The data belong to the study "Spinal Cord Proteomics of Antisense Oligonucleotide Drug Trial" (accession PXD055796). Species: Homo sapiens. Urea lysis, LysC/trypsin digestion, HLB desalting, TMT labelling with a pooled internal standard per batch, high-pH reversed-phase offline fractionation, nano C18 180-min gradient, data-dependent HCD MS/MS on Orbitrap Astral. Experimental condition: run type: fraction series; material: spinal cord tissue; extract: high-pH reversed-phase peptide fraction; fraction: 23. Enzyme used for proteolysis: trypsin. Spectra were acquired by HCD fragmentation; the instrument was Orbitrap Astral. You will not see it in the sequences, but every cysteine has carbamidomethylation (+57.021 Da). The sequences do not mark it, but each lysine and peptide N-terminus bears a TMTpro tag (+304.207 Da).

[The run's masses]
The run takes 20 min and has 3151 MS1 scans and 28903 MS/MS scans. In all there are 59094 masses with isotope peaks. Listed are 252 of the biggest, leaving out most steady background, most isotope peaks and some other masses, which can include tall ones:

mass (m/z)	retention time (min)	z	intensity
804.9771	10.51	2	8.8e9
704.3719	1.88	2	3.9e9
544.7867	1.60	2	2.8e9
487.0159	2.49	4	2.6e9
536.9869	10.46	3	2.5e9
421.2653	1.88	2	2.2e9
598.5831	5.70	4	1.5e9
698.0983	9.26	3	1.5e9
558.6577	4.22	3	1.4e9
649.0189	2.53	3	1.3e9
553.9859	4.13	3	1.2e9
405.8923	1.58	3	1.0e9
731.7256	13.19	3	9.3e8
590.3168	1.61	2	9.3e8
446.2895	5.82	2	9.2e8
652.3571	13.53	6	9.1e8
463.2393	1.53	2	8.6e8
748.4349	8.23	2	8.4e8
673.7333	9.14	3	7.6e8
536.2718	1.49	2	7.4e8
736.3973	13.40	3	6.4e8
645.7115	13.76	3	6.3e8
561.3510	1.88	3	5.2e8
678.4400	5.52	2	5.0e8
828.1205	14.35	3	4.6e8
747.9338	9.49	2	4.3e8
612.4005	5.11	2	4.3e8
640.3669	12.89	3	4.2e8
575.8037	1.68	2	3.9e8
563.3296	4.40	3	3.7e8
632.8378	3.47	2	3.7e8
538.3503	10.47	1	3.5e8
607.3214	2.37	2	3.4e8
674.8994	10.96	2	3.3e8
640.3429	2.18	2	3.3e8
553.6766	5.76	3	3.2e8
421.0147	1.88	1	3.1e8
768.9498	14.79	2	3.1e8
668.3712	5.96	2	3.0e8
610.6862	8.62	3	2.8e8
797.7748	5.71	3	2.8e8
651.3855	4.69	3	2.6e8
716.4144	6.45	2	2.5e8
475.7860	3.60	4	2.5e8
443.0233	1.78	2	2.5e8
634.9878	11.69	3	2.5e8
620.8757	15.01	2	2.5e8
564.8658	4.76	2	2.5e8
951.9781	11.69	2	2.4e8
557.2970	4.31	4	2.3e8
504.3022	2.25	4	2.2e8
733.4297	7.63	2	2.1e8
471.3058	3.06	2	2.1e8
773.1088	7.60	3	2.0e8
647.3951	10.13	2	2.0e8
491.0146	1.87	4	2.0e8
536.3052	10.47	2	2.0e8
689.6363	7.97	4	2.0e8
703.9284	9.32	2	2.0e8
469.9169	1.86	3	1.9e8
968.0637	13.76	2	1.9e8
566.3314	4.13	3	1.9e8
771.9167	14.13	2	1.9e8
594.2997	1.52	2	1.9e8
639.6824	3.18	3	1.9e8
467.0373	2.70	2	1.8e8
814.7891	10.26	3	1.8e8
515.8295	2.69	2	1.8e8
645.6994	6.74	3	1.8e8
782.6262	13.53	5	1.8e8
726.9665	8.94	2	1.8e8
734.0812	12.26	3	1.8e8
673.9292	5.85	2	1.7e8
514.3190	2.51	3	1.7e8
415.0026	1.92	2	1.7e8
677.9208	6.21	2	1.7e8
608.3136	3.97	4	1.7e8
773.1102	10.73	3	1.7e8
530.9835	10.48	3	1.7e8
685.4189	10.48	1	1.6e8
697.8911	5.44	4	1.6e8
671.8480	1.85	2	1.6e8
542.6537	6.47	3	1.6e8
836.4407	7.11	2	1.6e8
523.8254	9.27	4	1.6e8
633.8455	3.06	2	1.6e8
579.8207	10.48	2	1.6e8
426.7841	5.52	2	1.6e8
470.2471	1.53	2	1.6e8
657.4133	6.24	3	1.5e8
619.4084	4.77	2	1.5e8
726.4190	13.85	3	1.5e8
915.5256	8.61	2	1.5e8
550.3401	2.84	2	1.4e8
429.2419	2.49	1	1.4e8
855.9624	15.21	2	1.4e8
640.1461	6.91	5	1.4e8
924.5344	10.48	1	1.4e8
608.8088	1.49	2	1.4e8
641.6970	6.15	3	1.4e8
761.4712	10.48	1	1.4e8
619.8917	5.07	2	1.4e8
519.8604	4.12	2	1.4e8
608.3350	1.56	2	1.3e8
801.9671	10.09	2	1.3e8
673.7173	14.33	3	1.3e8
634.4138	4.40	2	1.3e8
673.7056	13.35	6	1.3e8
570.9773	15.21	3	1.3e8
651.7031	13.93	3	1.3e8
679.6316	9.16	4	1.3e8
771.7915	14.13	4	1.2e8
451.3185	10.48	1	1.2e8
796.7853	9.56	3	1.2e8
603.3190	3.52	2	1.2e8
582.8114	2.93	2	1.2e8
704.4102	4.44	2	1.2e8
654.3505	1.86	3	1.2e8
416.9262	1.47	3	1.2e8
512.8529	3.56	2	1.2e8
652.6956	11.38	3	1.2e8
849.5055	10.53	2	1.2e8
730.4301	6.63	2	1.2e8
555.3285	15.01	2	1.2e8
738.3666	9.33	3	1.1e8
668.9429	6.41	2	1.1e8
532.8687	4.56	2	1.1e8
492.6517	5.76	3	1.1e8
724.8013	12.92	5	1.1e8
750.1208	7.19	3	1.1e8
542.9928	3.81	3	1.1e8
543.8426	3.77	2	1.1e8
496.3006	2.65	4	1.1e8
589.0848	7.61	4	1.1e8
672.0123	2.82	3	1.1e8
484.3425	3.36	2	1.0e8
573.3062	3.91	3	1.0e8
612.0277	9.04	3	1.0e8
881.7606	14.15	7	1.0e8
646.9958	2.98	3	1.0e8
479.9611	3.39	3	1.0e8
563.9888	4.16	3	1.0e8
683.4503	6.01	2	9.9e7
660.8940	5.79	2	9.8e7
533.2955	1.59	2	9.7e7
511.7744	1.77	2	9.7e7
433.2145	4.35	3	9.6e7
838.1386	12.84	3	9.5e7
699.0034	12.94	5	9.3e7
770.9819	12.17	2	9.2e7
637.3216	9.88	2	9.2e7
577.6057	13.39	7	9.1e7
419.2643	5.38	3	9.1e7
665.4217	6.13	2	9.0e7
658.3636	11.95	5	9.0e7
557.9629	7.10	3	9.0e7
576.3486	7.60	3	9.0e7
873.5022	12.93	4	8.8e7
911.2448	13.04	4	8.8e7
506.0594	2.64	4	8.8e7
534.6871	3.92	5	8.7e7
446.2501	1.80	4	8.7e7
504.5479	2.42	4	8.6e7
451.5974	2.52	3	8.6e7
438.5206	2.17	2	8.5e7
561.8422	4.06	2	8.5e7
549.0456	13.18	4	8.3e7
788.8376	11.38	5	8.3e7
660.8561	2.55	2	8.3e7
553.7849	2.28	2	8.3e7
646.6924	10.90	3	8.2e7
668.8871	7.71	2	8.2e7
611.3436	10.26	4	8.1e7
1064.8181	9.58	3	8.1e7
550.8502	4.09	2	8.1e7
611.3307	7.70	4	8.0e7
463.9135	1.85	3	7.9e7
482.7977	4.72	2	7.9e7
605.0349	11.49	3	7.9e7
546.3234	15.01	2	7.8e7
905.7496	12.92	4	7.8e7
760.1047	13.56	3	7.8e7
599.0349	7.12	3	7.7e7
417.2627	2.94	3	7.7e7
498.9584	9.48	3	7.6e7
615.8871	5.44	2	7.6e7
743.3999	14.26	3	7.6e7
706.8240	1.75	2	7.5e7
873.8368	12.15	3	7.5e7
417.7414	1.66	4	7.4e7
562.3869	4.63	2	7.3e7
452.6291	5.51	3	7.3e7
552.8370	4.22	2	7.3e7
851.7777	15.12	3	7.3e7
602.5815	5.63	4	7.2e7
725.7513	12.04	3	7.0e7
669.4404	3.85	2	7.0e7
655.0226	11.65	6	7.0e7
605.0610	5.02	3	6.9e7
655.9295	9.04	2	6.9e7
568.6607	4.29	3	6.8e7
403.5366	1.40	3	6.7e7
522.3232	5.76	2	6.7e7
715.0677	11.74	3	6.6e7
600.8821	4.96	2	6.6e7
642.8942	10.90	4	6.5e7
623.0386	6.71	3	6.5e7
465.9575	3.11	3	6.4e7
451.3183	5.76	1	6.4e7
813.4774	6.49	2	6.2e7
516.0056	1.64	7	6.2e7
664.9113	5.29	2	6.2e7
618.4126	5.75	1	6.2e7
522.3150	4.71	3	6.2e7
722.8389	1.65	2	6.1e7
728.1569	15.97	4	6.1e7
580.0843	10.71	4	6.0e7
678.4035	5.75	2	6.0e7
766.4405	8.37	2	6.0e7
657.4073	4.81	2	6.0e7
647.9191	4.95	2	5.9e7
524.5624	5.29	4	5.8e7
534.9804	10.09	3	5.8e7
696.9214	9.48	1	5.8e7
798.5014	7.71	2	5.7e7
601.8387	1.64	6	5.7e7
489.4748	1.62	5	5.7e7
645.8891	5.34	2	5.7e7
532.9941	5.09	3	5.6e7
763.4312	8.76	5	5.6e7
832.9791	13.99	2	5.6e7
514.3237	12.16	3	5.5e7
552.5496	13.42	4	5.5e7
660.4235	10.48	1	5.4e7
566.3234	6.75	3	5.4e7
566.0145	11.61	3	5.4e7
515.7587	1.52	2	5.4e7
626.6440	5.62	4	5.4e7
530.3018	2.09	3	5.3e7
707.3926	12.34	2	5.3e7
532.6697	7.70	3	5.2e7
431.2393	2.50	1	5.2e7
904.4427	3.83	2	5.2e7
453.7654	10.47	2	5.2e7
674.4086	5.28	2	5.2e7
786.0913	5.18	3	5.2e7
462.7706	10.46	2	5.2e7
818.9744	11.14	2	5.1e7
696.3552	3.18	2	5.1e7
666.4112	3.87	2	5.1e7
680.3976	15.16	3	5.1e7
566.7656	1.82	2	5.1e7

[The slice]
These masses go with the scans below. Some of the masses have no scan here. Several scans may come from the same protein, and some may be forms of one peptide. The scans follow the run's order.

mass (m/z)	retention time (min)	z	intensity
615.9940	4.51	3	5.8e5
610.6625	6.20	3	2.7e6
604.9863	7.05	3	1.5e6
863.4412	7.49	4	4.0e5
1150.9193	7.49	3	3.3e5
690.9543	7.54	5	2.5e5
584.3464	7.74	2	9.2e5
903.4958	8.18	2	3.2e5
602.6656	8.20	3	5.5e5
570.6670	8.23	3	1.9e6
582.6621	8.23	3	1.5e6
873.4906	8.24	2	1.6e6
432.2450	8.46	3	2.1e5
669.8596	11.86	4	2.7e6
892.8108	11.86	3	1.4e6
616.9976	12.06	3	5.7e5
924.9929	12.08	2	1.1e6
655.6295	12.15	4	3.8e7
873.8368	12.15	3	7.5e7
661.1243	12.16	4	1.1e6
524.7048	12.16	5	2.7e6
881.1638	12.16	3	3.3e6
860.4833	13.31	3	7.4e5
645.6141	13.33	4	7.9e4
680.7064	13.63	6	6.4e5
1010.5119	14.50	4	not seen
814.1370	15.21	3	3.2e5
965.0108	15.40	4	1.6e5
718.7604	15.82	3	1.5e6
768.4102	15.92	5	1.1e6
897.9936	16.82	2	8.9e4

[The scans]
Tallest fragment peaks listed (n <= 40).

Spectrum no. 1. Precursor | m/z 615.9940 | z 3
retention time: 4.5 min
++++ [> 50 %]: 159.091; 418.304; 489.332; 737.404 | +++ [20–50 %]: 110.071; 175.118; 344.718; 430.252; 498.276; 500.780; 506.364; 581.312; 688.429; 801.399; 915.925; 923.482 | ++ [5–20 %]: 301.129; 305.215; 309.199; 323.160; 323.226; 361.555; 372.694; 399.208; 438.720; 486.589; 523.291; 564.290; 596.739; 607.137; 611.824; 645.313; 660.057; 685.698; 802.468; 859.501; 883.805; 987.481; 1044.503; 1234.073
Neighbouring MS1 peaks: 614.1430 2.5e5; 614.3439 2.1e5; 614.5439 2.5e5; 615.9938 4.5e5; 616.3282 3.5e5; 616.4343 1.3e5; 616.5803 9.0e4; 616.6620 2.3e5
Assigned peaks: imm H 110.071 | imm W 159.091 | y1 175.118 | internal-GWG 301.129 | cleaved tag 305.215 | y5++ 323.160 | y6++ 372.694 | y3 399.208 | b2 489.332 | y4 498.276 | y5-CH4SO 581.312 | y5 645.313 | b4 688.429 | y7-CH4SO 737.404 | y7 801.399 | b5 802.468 | b6 859.501 | prec++ 923.482 | y8 987.481 | y9 1044.503
Plausible peptides:
#1 LAQANGWGVM[Oxidation]VSHR (confidence 0.99)
From: Alpha-enolase (ENO1, P06733)

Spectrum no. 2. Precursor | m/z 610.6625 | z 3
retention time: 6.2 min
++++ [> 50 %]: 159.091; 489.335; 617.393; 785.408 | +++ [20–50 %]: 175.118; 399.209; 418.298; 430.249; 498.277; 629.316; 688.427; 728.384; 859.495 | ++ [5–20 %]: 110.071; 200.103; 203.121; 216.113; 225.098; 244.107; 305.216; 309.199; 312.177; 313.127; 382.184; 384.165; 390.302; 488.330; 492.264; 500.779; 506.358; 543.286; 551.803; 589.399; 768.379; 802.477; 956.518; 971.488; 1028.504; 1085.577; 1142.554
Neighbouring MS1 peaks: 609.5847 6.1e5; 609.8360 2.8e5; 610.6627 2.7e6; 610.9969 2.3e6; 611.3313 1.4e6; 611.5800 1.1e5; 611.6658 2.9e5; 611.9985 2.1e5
Against scan 1, this peptide measures about 15.99 Da lighter. The peaks in common include that scan's b2, b4, b5, b6, y1, y3 and y4. Moved by the same mass: scan 1's y5 to 629.316, y7 to 785.408, y8 to 971.488, y9 to 1028.504.
Assigned peaks: imm H 110.071 | imm W 159.091 | y1 175.118 | internal-AQ 200.103 | internal-GW-CO 216.113 | internal-SH 225.098 | internal-GW 244.107 | cleaved tag 305.216 | y2 312.177 | y3-NH3 382.184 | a1 390.302 | y3 399.209 | b1 418.298 | b2 489.335 | y4 498.277 | a3 589.399 | b3 617.393 | y5 629.316 | b4 688.427 | y6 728.384 | y7-NH3 768.379 | y7 785.408 | b5 802.477 | b6 859.495 | y8 971.488 | y9 1028.504 | b8-NH3 1085.577 | y10 1142.554
Plausible peptides:
#1 LAQANGWGVMVSHR (confidence 0.99)
From: Alpha-enolase (ENO1, P06733)

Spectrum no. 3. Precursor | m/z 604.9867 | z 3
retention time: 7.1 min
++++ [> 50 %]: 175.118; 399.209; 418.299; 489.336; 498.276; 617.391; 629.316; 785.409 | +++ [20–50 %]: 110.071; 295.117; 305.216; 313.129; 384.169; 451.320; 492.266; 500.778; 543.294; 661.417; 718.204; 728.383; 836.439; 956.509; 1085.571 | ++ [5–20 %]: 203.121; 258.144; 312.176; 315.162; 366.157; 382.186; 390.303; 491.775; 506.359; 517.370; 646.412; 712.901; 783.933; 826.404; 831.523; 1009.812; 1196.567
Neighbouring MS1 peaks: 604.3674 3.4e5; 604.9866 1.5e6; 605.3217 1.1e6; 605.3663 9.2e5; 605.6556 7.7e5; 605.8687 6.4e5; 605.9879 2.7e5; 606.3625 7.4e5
Relative to scan 2, this peptide measures about 17.03 Da lighter. The peaks in common include scan 2's b3, y1, y2, y3, y4, y5, y6 and y7.
Assigned peaks: imm H 110.071 | y1 175.118 | y2 312.176 | y5++ 315.162 | y3-NH3 382.186 | a1 390.303 | y3 399.209 | b1 418.299 | b2 489.336 | y4 498.276 | b3 617.391 | y5 629.316 | y6 728.383 | y7 785.409 | b8 1085.571 | y11 1196.567
Plausible peptides:
#1 LAQAN[Ammonia-loss]GWGVMVSHR (confidence 0.70)
#2 none of these (confidence 0.30)
From: Alpha-enolase (ENO1, P06733), if the peptide is right

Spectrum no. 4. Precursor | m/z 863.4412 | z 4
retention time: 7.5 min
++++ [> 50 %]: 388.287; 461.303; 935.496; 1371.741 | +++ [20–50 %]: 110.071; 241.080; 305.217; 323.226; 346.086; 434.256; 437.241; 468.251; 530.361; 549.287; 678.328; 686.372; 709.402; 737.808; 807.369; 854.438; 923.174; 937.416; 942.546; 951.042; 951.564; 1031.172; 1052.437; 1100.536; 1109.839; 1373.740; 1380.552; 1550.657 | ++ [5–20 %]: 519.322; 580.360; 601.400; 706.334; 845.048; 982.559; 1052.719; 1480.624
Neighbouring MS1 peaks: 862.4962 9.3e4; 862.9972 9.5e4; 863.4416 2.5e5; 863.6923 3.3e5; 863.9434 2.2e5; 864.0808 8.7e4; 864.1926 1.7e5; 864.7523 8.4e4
Assigned peaks: internal-DDD 346.086 | b1 434.256 | internal-PPIE 437.241 | y5++ 468.251 | b2 549.287 | y2 580.360 | internal-APK 601.400 | b3 678.328 | y9++ 686.372 | y3 709.402 | b4 807.369 | y5 935.496 | y11++ 951.042 | y9 1371.741 | b9 1380.552 | b11 1550.657
Plausible peptides:
#1 EDEEEDDDVVAPKPPIEPEEEK (confidence 0.90)
From: Cytoplasmic dynein 1 intermediate chain 2 (DYNC1I2, Q13409)

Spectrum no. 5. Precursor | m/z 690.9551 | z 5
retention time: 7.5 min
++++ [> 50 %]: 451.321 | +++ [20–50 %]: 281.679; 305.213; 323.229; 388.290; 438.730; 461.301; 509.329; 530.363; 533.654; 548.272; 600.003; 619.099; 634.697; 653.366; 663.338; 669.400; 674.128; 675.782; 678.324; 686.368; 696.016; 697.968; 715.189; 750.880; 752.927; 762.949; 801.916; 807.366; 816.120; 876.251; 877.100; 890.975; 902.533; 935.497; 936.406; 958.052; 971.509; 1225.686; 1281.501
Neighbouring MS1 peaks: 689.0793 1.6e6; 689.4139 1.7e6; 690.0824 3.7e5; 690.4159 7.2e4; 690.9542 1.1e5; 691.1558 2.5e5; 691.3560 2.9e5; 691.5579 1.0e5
The same neutral mass as scan 4, at another charge and at about the same time. The peaks in common include scan 4's b3, b4, y5 and y9++.
Assigned peaks: y2-H2O++ 281.679 | cleaved tag 305.213 | y1 451.321 | b3 678.324 | y9++ 686.368 | b4 807.366 | y5 935.497 | b5 936.406 | b8 1281.501
Plausible peptides:
#1 EDEEEDDDVVAPKPPIEPEEEK (confidence 0.90)
From: Cytoplasmic dynein 1 intermediate chain 2 (DYNC1I2, Q13409)

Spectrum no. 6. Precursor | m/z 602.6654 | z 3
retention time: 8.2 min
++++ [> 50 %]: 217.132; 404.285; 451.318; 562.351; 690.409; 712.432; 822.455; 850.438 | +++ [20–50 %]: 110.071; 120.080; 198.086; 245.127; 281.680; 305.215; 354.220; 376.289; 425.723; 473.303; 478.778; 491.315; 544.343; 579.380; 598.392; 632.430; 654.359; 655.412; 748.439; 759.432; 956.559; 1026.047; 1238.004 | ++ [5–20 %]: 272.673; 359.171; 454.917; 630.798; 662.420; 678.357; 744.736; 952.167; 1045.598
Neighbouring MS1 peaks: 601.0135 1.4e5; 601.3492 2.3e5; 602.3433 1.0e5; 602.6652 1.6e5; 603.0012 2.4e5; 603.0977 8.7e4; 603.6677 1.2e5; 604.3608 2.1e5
Assigned peaks: imm F 120.080 | internal-PF-CO 217.132 | internal-PF 245.127 | cleaved tag 305.215 | internal-PFGG 359.171 | a1 376.289 | b1 404.285 | y1 451.318 | b2-H2O 473.303 | y6++ 478.778 | b2 491.315 | b3-H2O 544.343 | b3 562.351 | y2 598.392 | y3 655.412 | a4 662.420 | b4 690.409 | y4 712.432 | b5 850.438 | y6 956.559
Plausible peptides:
#1 VSAQCPFGGFK (confidence 0.99)
From: Aldehyde dehydrogenase 1A1 (ALDH1A1, P00352)

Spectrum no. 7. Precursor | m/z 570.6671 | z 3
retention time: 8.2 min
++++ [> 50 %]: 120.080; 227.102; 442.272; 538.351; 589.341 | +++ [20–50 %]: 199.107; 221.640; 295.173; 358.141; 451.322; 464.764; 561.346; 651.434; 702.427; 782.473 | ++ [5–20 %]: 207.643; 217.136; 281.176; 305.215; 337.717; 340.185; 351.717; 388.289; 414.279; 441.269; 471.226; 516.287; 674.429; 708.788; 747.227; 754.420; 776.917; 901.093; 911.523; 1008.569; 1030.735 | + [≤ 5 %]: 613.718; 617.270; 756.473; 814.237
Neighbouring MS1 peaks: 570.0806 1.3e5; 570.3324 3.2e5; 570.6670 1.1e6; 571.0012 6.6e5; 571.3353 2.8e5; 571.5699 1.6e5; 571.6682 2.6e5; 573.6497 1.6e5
Assigned peaks: imm F 120.080 | internal-PE-CO 199.107 | b1++ 221.640 | internal-PE 227.102 | b2++ 295.173 | cleaved tag 305.215 | internal-LPE 340.185 | b3++ 351.717 | internal-PEM 358.141 | a1 414.279 | b1 442.272 | y1 451.322 | b5++ 464.764 | internal-LPEM 471.226 | y2 538.351 | a2 561.346 | b2 589.341 | y3 651.434 | a3 674.429 | b3 702.427 | y4 782.473 | y5 911.523 | y6 1008.569
Plausible peptides:
#1 HFLPEMLSK (confidence 0.99)
From: Eukaryotic translation initiation factor 4 gamma 2 (EIF4G2, P78344)

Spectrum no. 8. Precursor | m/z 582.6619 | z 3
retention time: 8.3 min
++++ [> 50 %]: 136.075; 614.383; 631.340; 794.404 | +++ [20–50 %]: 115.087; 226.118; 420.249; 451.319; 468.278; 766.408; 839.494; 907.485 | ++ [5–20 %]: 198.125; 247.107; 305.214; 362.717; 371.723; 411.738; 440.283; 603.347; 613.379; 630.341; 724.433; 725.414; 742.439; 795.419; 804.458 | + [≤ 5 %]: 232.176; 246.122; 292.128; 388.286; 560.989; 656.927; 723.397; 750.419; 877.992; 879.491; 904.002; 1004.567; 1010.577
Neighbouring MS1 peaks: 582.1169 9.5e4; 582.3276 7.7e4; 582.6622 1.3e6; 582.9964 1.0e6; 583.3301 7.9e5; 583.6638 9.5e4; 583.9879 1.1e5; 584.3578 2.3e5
Assigned peaks: imm Y 136.075 | internal-PQ-CO 198.125 | internal-PQ 226.118 | internal-QY 292.128 | cleaved tag 305.214 | y3++ 371.723 | y4-NH3++ 411.738 | y4++ 420.249 | a1 440.283 | y1 451.319 | b1 468.278 | a2 603.347 | y2 614.383 | b2 631.340 | y3-H2O 724.433 | y3-NH3 725.414 | y3 742.439 | a3 766.408 | b3 794.404 | y4 839.494 | a4 879.491 | b4 907.485
Plausible peptides:
#1 YYYIPQYK (confidence 0.99)
From: NADH dehydrogenase [ubiquinone] 1 alpha subcomplex assembly factor 2 (NDUFAF2, Q8N183)

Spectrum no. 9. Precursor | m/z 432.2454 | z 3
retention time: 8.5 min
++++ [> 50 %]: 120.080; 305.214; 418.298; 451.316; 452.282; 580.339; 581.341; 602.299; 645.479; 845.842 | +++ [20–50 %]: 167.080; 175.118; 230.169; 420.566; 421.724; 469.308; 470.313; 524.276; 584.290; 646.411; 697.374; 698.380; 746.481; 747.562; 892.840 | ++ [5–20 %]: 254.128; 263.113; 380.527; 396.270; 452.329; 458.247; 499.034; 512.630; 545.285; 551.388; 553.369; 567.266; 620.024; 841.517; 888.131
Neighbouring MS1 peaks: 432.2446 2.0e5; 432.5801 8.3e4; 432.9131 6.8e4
Assigned peaks: imm F 120.080 | y1 175.118 | cleaved tag 305.214 | b1 452.282 | y3 458.247 | y4 545.285 | b2 580.339 | y5-H2O 584.290 | y5 602.299 | y6-H2O 697.374
Plausible peptides:
#1 FQIGSPWR (confidence 0.70)
#2 FQLGSPWR (confidence 0.30)
The sequence fits with Ile and with Leu.
From: Aldehyde dehydrogenase 1A1 (ALDH1A1, P00352) (or a close relative)

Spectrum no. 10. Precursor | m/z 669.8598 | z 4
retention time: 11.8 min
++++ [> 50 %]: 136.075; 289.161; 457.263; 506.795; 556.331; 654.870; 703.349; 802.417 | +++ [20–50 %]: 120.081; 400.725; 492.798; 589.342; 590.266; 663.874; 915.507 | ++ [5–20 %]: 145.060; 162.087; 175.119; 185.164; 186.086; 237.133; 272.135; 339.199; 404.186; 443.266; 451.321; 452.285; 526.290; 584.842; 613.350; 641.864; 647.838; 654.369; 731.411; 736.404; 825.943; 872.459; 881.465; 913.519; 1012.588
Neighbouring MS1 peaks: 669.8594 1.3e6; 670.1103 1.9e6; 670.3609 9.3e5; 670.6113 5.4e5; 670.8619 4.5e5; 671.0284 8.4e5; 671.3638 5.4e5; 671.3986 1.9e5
Assigned peaks: imm F 120.081 | imm Y 136.075 | internal-SG 145.060 | y1 175.119 | internal-GQ 186.086 | y2-NH3 272.135 | y2 289.161 | b4++ 400.725 | y3 404.186 | b1 452.285 | b5++ 457.263 | b6++ 506.795 | b7++ 556.331 | b8++ 584.842 | b2 589.342 | y4 590.266 | b9++ 613.350 | b10-H2O++ 654.870 | b10++ 663.874 | y5 703.349 | b11-H2O++ 736.404 | y6 802.417 | b14-H2O++ 872.459 | b14++ 881.465 | b5 913.519 | y7 915.507 | b6 1012.588
Plausible peptides:
#1 FHPNLVVGGTYSGQIVLWDNR (confidence 0.99)
From: Cytoplasmic dynein 1 intermediate chain 2 (DYNC1I2, Q13409) (or a close relative)

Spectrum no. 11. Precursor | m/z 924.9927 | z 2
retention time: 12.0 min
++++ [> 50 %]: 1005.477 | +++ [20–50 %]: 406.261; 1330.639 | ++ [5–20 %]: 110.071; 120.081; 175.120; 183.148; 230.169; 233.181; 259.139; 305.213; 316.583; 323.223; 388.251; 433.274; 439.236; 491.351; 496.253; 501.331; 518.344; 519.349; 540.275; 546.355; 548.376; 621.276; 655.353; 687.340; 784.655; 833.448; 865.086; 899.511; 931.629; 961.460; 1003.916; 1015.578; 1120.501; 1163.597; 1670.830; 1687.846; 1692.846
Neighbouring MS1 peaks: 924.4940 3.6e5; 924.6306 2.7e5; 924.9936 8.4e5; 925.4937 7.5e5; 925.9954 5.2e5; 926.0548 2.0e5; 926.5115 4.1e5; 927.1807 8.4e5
Assigned peaks: imm F 120.081 | y1 175.120 | y2-NH3 259.139 | cleaved tag 305.213 | b1 406.261 | y3 439.236 | a2 491.351 | b2-H2O 501.331 | b2 519.349 | y4 540.275 | y5 687.340 | y8 1005.477 | b7 1015.578 | y9 1120.501 | y11 1330.639
Plausible peptides:
#1 TIPIDGNFFTYTR (confidence 0.99)
From: Aldehyde dehydrogenase 1A1 (ALDH1A1, P00352)

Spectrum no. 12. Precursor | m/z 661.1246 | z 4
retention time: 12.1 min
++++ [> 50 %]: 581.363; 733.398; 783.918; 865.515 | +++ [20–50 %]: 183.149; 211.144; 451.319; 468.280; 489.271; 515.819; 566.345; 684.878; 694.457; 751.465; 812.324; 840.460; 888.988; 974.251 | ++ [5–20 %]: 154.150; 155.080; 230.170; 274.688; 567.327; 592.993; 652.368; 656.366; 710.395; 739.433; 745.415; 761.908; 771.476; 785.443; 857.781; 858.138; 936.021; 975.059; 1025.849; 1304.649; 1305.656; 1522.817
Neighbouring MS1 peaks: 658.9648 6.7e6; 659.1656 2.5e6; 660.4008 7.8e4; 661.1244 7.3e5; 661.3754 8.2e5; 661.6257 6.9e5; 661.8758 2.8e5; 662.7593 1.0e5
Assigned peaks: internal-PG 155.080 | internal-PL-CO 183.149 | internal-PL 211.144 | y1 451.319 | b1 468.280 | b2 581.363 | y9++ 656.366 | y10++ 684.878 | b3 694.457 | y11++ 733.398 | b4 751.465 | y12++ 783.918 | y13++ 840.460 | b5 865.515 | y14++ 888.988
Plausible peptides:
#1 YILGNPLTPGVTQGPQIDK plus a sodium ion in place of a proton (+21.982 Da), site not determined (confidence 0.90)
From: Aldehyde dehydrogenase 1A1 (ALDH1A1, P00352)

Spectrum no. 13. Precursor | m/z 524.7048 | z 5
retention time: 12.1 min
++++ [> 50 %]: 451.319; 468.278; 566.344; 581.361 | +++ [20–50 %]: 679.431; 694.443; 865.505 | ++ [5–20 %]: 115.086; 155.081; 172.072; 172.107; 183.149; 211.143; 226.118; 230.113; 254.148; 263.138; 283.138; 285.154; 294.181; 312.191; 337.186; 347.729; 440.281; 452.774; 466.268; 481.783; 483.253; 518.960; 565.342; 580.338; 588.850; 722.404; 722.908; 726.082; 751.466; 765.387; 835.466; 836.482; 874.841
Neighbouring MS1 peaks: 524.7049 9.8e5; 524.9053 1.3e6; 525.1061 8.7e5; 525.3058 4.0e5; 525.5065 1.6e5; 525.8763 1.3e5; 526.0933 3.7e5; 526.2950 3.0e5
Against scan 12, this peptide measures about 21.98 Da lighter. Shared peaks include that scan's b1, b2, b3, b4, b5 and y1. Shifted by that mass, divided by the ion's charge: that scan's y11++ to 722.404.
Assigned peaks: internal-PG 155.081 | internal-GN 172.072 | internal-PL-CO 183.149 | internal-PL 211.143 | internal-PQ 226.118 | internal-TQ 230.113 | internal-PGV 254.148 | internal-QGP 283.138 | internal-LGN 285.154 | internal-PLT-H2O 294.181 | internal-PLT 312.191 | a1 440.281 | y1 451.319 | y5++ 452.774 | internal-PLTPG 466.268 | b1 468.278 | internal-PGVTQ 483.253 | y2 566.344 | b2 581.361 | y3 679.431 | b3 694.443 | y11++ 722.404 | y11++ isotope 722.908 | b4 751.466 | b5 865.505
Plausible peptides:
#1 YILGNPLTPGVTQGPQIDK (confidence 0.99)
From: Aldehyde dehydrogenase 1A1 (ALDH1A1, P00352)

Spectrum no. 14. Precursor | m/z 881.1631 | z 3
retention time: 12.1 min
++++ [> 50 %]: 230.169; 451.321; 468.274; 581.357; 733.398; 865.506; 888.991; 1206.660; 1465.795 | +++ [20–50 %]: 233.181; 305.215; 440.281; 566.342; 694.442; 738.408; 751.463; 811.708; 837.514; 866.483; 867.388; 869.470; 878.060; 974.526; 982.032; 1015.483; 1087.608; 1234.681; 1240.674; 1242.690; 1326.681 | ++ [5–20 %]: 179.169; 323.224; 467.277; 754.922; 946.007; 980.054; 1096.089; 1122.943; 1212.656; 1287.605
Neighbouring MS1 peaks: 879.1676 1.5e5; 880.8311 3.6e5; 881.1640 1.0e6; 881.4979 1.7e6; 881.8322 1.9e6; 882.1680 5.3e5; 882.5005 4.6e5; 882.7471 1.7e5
Assigned peaks: cleaved tag 305.215 | a1 440.281 | y1 451.321 | b1 468.274 | b2 581.357 | b3 694.442 | y11++ 733.398 | b4 751.463 | a5 837.514 | b5 865.506 | y14++ 888.991 | y15++ 946.007 | y16++ 974.526 | y18++ 1087.608 | y8 1212.656 | y11 1465.795
Plausible peptides:
#1 YILGNPLTPGVTQGPQIDK and a sodium ion in place of a proton (+21.982 Da), position not fixed by the fragments (confidence 0.40)
#2 none of these (confidence 0.60)
From: Aldehyde dehydrogenase 1A1 (ALDH1A1, P00352), if the peptide is right

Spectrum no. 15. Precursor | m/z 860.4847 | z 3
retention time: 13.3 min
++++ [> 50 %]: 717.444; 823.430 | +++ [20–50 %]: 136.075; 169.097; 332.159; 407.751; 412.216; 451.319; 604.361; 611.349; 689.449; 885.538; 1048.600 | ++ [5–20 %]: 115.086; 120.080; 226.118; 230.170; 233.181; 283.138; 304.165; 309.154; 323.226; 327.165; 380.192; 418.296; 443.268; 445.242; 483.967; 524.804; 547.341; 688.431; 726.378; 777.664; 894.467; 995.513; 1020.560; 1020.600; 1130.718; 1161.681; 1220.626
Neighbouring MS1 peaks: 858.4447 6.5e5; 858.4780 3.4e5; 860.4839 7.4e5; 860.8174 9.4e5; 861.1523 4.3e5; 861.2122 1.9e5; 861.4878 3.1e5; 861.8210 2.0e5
Assigned peaks: imm Y 136.075 | internal-PA 169.097 | internal-PQ 226.118 | internal-PQT-H2O 309.154 | internal-PQT 327.165 | internal-PAY 332.159 | y4++ 412.216 | b1 418.296 | internal-IPAY 445.242 | y1 451.319 | b2 547.341 | b3 604.361 | y2 611.349 | a4 689.449 | b4 717.444 | y3 726.378 | y4 823.430 | b6 885.538 | y5 894.467 | y6 995.513 | a7 1020.600 | b7 1048.600 | b8 1161.681 | y8 1220.626
Plausible peptides:
#1 LEGIPAYIVVPQTAPDCK (confidence 0.99)
From: Serine racemase (SRR, Q9GZT4)

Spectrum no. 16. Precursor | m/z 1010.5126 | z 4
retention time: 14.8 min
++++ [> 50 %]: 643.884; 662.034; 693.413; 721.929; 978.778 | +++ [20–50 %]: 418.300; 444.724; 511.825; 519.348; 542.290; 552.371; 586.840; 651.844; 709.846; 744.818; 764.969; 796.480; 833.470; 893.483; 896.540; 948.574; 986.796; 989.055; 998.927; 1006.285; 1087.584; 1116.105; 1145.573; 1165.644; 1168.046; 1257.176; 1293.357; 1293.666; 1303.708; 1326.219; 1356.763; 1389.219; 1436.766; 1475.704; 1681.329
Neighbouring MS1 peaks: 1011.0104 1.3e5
Assigned peaks: none
Plausible peptides: unidentified

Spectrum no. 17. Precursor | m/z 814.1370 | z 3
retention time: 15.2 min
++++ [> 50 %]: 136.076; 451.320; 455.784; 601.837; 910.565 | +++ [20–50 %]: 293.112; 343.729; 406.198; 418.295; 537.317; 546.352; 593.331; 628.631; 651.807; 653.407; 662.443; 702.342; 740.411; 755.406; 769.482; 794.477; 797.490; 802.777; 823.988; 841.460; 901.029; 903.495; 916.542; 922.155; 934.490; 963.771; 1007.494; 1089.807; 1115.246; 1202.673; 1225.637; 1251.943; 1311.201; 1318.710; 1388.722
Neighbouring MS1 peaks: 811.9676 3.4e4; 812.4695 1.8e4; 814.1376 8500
Assigned peaks: imm Y 136.076 | internal-IYE 406.198 | b1 418.295 | y1 451.320 | y4 740.411 | b5 797.490 | y5 841.460 | b6 910.565 | b8 1202.673
Plausible peptides:
#1 LGPPQIYELVALTSSDK as its M+1 isotope (confidence 0.90)
From: Rho guanine nucleotide exchange factor 11 (ARHGEF11, O15085)

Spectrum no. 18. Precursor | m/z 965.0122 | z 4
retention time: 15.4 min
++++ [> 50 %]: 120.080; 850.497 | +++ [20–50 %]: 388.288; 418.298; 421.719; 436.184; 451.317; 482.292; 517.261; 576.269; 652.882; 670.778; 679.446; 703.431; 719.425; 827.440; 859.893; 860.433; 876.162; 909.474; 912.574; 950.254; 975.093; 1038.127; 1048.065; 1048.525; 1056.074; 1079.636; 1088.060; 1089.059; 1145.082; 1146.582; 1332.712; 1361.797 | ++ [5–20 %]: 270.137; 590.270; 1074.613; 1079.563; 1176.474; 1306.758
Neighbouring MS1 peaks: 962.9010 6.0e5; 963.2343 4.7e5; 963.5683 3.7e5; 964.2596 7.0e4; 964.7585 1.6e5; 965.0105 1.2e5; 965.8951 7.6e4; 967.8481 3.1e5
Assigned peaks: imm F 120.080 | b1 418.298 | y1 451.317 | y9++ 652.882 | b4 703.431 | b5 850.497 | b7-H2O 1074.613 | y16-NH3++ 1079.563 | y7 1079.636 | y16++ 1088.060 | y17++ 1145.082
Plausible peptides:
#1 LVGEFLEVTCINPTFICDHPQIM[Oxidation]SPLAK as its M+3 isotope (confidence 0.85)
#2 none of these (confidence 0.15)
From: Lysine--tRNA ligase (KARS1, Q15046)

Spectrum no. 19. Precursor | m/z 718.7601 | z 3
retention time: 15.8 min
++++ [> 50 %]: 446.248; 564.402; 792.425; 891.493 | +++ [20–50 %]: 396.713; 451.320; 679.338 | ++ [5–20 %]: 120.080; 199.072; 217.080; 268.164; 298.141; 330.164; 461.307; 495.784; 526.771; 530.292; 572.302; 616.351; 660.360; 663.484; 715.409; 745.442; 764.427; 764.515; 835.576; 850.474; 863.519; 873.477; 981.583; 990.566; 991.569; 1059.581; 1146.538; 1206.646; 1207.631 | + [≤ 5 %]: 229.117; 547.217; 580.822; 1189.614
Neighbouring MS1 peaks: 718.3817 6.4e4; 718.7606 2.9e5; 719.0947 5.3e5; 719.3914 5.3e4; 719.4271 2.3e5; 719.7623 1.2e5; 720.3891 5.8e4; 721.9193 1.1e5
Assigned peaks: internal-SE-H2O 199.072 | internal-SE 217.080 | internal-DL 229.117 | internal-SEL 330.164 | y1 451.320 | y2 564.402 | y3 663.484 | b3 679.338 | a4 764.427 | y4 764.515 | b4 792.425 | b5-H2O 873.477 | b5 891.493 | b6 990.566 | b7-H2O 1059.581 | b8 1206.646
Plausible peptides:
#1 CVDLVVSELATVIK (confidence 0.99)
From: Isoform 3 of Dynamin-2 (DNM2, P50570-3)

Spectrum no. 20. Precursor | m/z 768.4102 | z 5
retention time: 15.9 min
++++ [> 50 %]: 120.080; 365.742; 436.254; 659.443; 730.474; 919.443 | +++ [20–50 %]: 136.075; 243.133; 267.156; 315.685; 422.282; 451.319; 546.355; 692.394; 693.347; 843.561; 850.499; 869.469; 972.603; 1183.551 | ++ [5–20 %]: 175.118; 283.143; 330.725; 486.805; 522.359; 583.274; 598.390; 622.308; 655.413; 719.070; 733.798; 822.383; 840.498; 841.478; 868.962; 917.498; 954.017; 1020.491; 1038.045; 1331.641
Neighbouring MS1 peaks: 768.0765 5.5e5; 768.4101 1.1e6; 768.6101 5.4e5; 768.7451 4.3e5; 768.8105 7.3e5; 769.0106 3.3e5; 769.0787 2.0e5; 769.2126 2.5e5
Assigned peaks: imm F 120.080 | y1 451.319 | y2 522.359 | b5 850.499
Plausible peptides:
#1 LVGEFLEVTCINPTFICDHPQIMSPLAK (confidence 0.60)
#2 MQEARLHSGYIFFYMHNGIFEELLRK (confidence 0.10)
#3 none of these (confidence 0.30)
Another sequence also explains some of the peaks.
From: Lysine--tRNA ligase (KARS1, Q15046), if the peptide is right

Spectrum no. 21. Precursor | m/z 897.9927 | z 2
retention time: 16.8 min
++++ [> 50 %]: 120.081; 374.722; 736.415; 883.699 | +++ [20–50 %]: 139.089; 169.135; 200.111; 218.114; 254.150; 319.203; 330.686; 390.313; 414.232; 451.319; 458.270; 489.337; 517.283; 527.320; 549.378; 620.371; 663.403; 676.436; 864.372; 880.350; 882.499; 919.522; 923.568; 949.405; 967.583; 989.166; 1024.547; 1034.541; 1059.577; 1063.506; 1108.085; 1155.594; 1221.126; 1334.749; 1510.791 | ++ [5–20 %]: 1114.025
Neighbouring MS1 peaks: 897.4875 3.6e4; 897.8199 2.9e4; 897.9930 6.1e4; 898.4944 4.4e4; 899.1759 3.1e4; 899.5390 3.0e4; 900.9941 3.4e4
Assigned peaks: imm F 120.081 | y3 218.114 | internal-PVG 254.150 | y5 414.232 | b2 489.337 | y6 527.320 | b3 620.371 | b6 1024.547 | b7 1155.594
Plausible peptides:
#1 LAMQEFMILPVGAA (confidence 0.99)
From: Alpha-enolase (ENO1, P06733)

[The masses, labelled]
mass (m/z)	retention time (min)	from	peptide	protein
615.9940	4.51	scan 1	LAQANGWGVM[Oxidation]VSHR	ENO1
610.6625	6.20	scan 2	LAQANGWGVMVSHR	ENO1
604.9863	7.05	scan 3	LAQAN[Ammonia-loss]GWGVMVSHR (uncertain)	ENO1, if the peptide is right
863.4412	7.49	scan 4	EDEEEDDDVVAPKPPIEPEEEK	DYNC1I2
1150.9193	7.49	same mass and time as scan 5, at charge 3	EDEEEDDDVVAPKPPIEPEEEK	DYNC1I2
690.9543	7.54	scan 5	EDEEEDDDVVAPKPPIEPEEEK	DYNC1I2
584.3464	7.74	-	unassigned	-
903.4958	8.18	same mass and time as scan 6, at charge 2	VSAQCPFGGFK	ALDH1A1
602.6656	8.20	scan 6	VSAQCPFGGFK	ALDH1A1
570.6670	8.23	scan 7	HFLPEMLSK	EIF4G2
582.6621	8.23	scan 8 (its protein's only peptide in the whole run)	YYYIPQYK	NDUFAF2 (rests on one peptide)
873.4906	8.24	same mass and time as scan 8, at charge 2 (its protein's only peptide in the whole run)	YYYIPQYK	NDUFAF2 (rests on one peptide)
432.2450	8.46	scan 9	FQIGSPWR (I or L uncertain)	ALDH1A1 (or a close relative)
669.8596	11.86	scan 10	FHPNLVVGGTYSGQIVLWDNR	DYNC1I2 (or a close relative)
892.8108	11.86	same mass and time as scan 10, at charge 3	FHPNLVVGGTYSGQIVLWDNR	DYNC1I2 (or a close relative)
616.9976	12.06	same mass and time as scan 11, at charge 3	TIPIDGNFFTYTR	ALDH1A1
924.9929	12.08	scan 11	TIPIDGNFFTYTR	ALDH1A1
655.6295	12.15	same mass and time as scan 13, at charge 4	YILGNPLTPGVTQGPQIDK	ALDH1A1
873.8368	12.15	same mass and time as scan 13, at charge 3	YILGNPLTPGVTQGPQIDK	ALDH1A1
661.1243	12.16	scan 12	YILGNPLTPGVTQGPQIDK, carrying a sodium ion in place of a proton (+21.982 Da) at an undetermined site	ALDH1A1
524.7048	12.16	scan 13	YILGNPLTPGVTQGPQIDK	ALDH1A1
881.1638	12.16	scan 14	YILGNPLTPGVTQGPQIDK and a sodium ion in place of a proton (+21.982 Da), position not fixed by the fragments (only a guess)	ALDH1A1, if the peptide is right
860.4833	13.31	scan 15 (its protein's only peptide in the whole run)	LEGIPAYIVVPQTAPDCK	SRR (rests on one peptide)
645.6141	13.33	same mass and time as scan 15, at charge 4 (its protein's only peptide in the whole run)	LEGIPAYIVVPQTAPDCK	SRR (rests on one peptide)
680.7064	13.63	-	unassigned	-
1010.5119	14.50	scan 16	unassigned	-
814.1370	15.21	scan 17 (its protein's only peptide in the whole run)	LGPPQIYELVALTSSDK as its M+1 isotope	ARHGEF11 (rests on one peptide)
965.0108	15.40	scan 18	LVGEFLEVTCINPTFICDHPQIM[Oxidation]SPLAK as its M+3 isotope	KARS1
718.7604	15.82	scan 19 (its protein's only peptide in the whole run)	CVDLVVSELATVIK	DNM2 (rests on one peptide)
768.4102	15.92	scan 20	LVGEFLEVTCINPTFICDHPQIMSPLAK (uncertain)	KARS1, if the peptide is right
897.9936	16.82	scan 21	LAMQEFMILPVGAA	ENO1

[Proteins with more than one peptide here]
- Scans 1, 2 and 21: 2 peptides of Alpha-enolase (ENO1, P06733). These scans cover residues 163-176 and 359-372 of its 434 residues. Scan 3 may belong here too.
- Scans 4, 5 and 10: 2 peptides of Cytoplasmic dynein 1 intermediate chain 2 (DYNC1I2, Q13409). These scans cover residues 170-191 and 343-363 of its 638 residues. 1 of the peptides could also come from a close relative.
- Scans 6, 9, 11, 12 and 13: 4 peptides of Aldehyde dehydrogenase 1A1 (ALDH1A1, P00352). These scans cover residues 71-78, 144-156, 330-348 and 460-470 of its 501 residues. 1 of the peptides could also come from a close relative. Scan 14 may belong here too.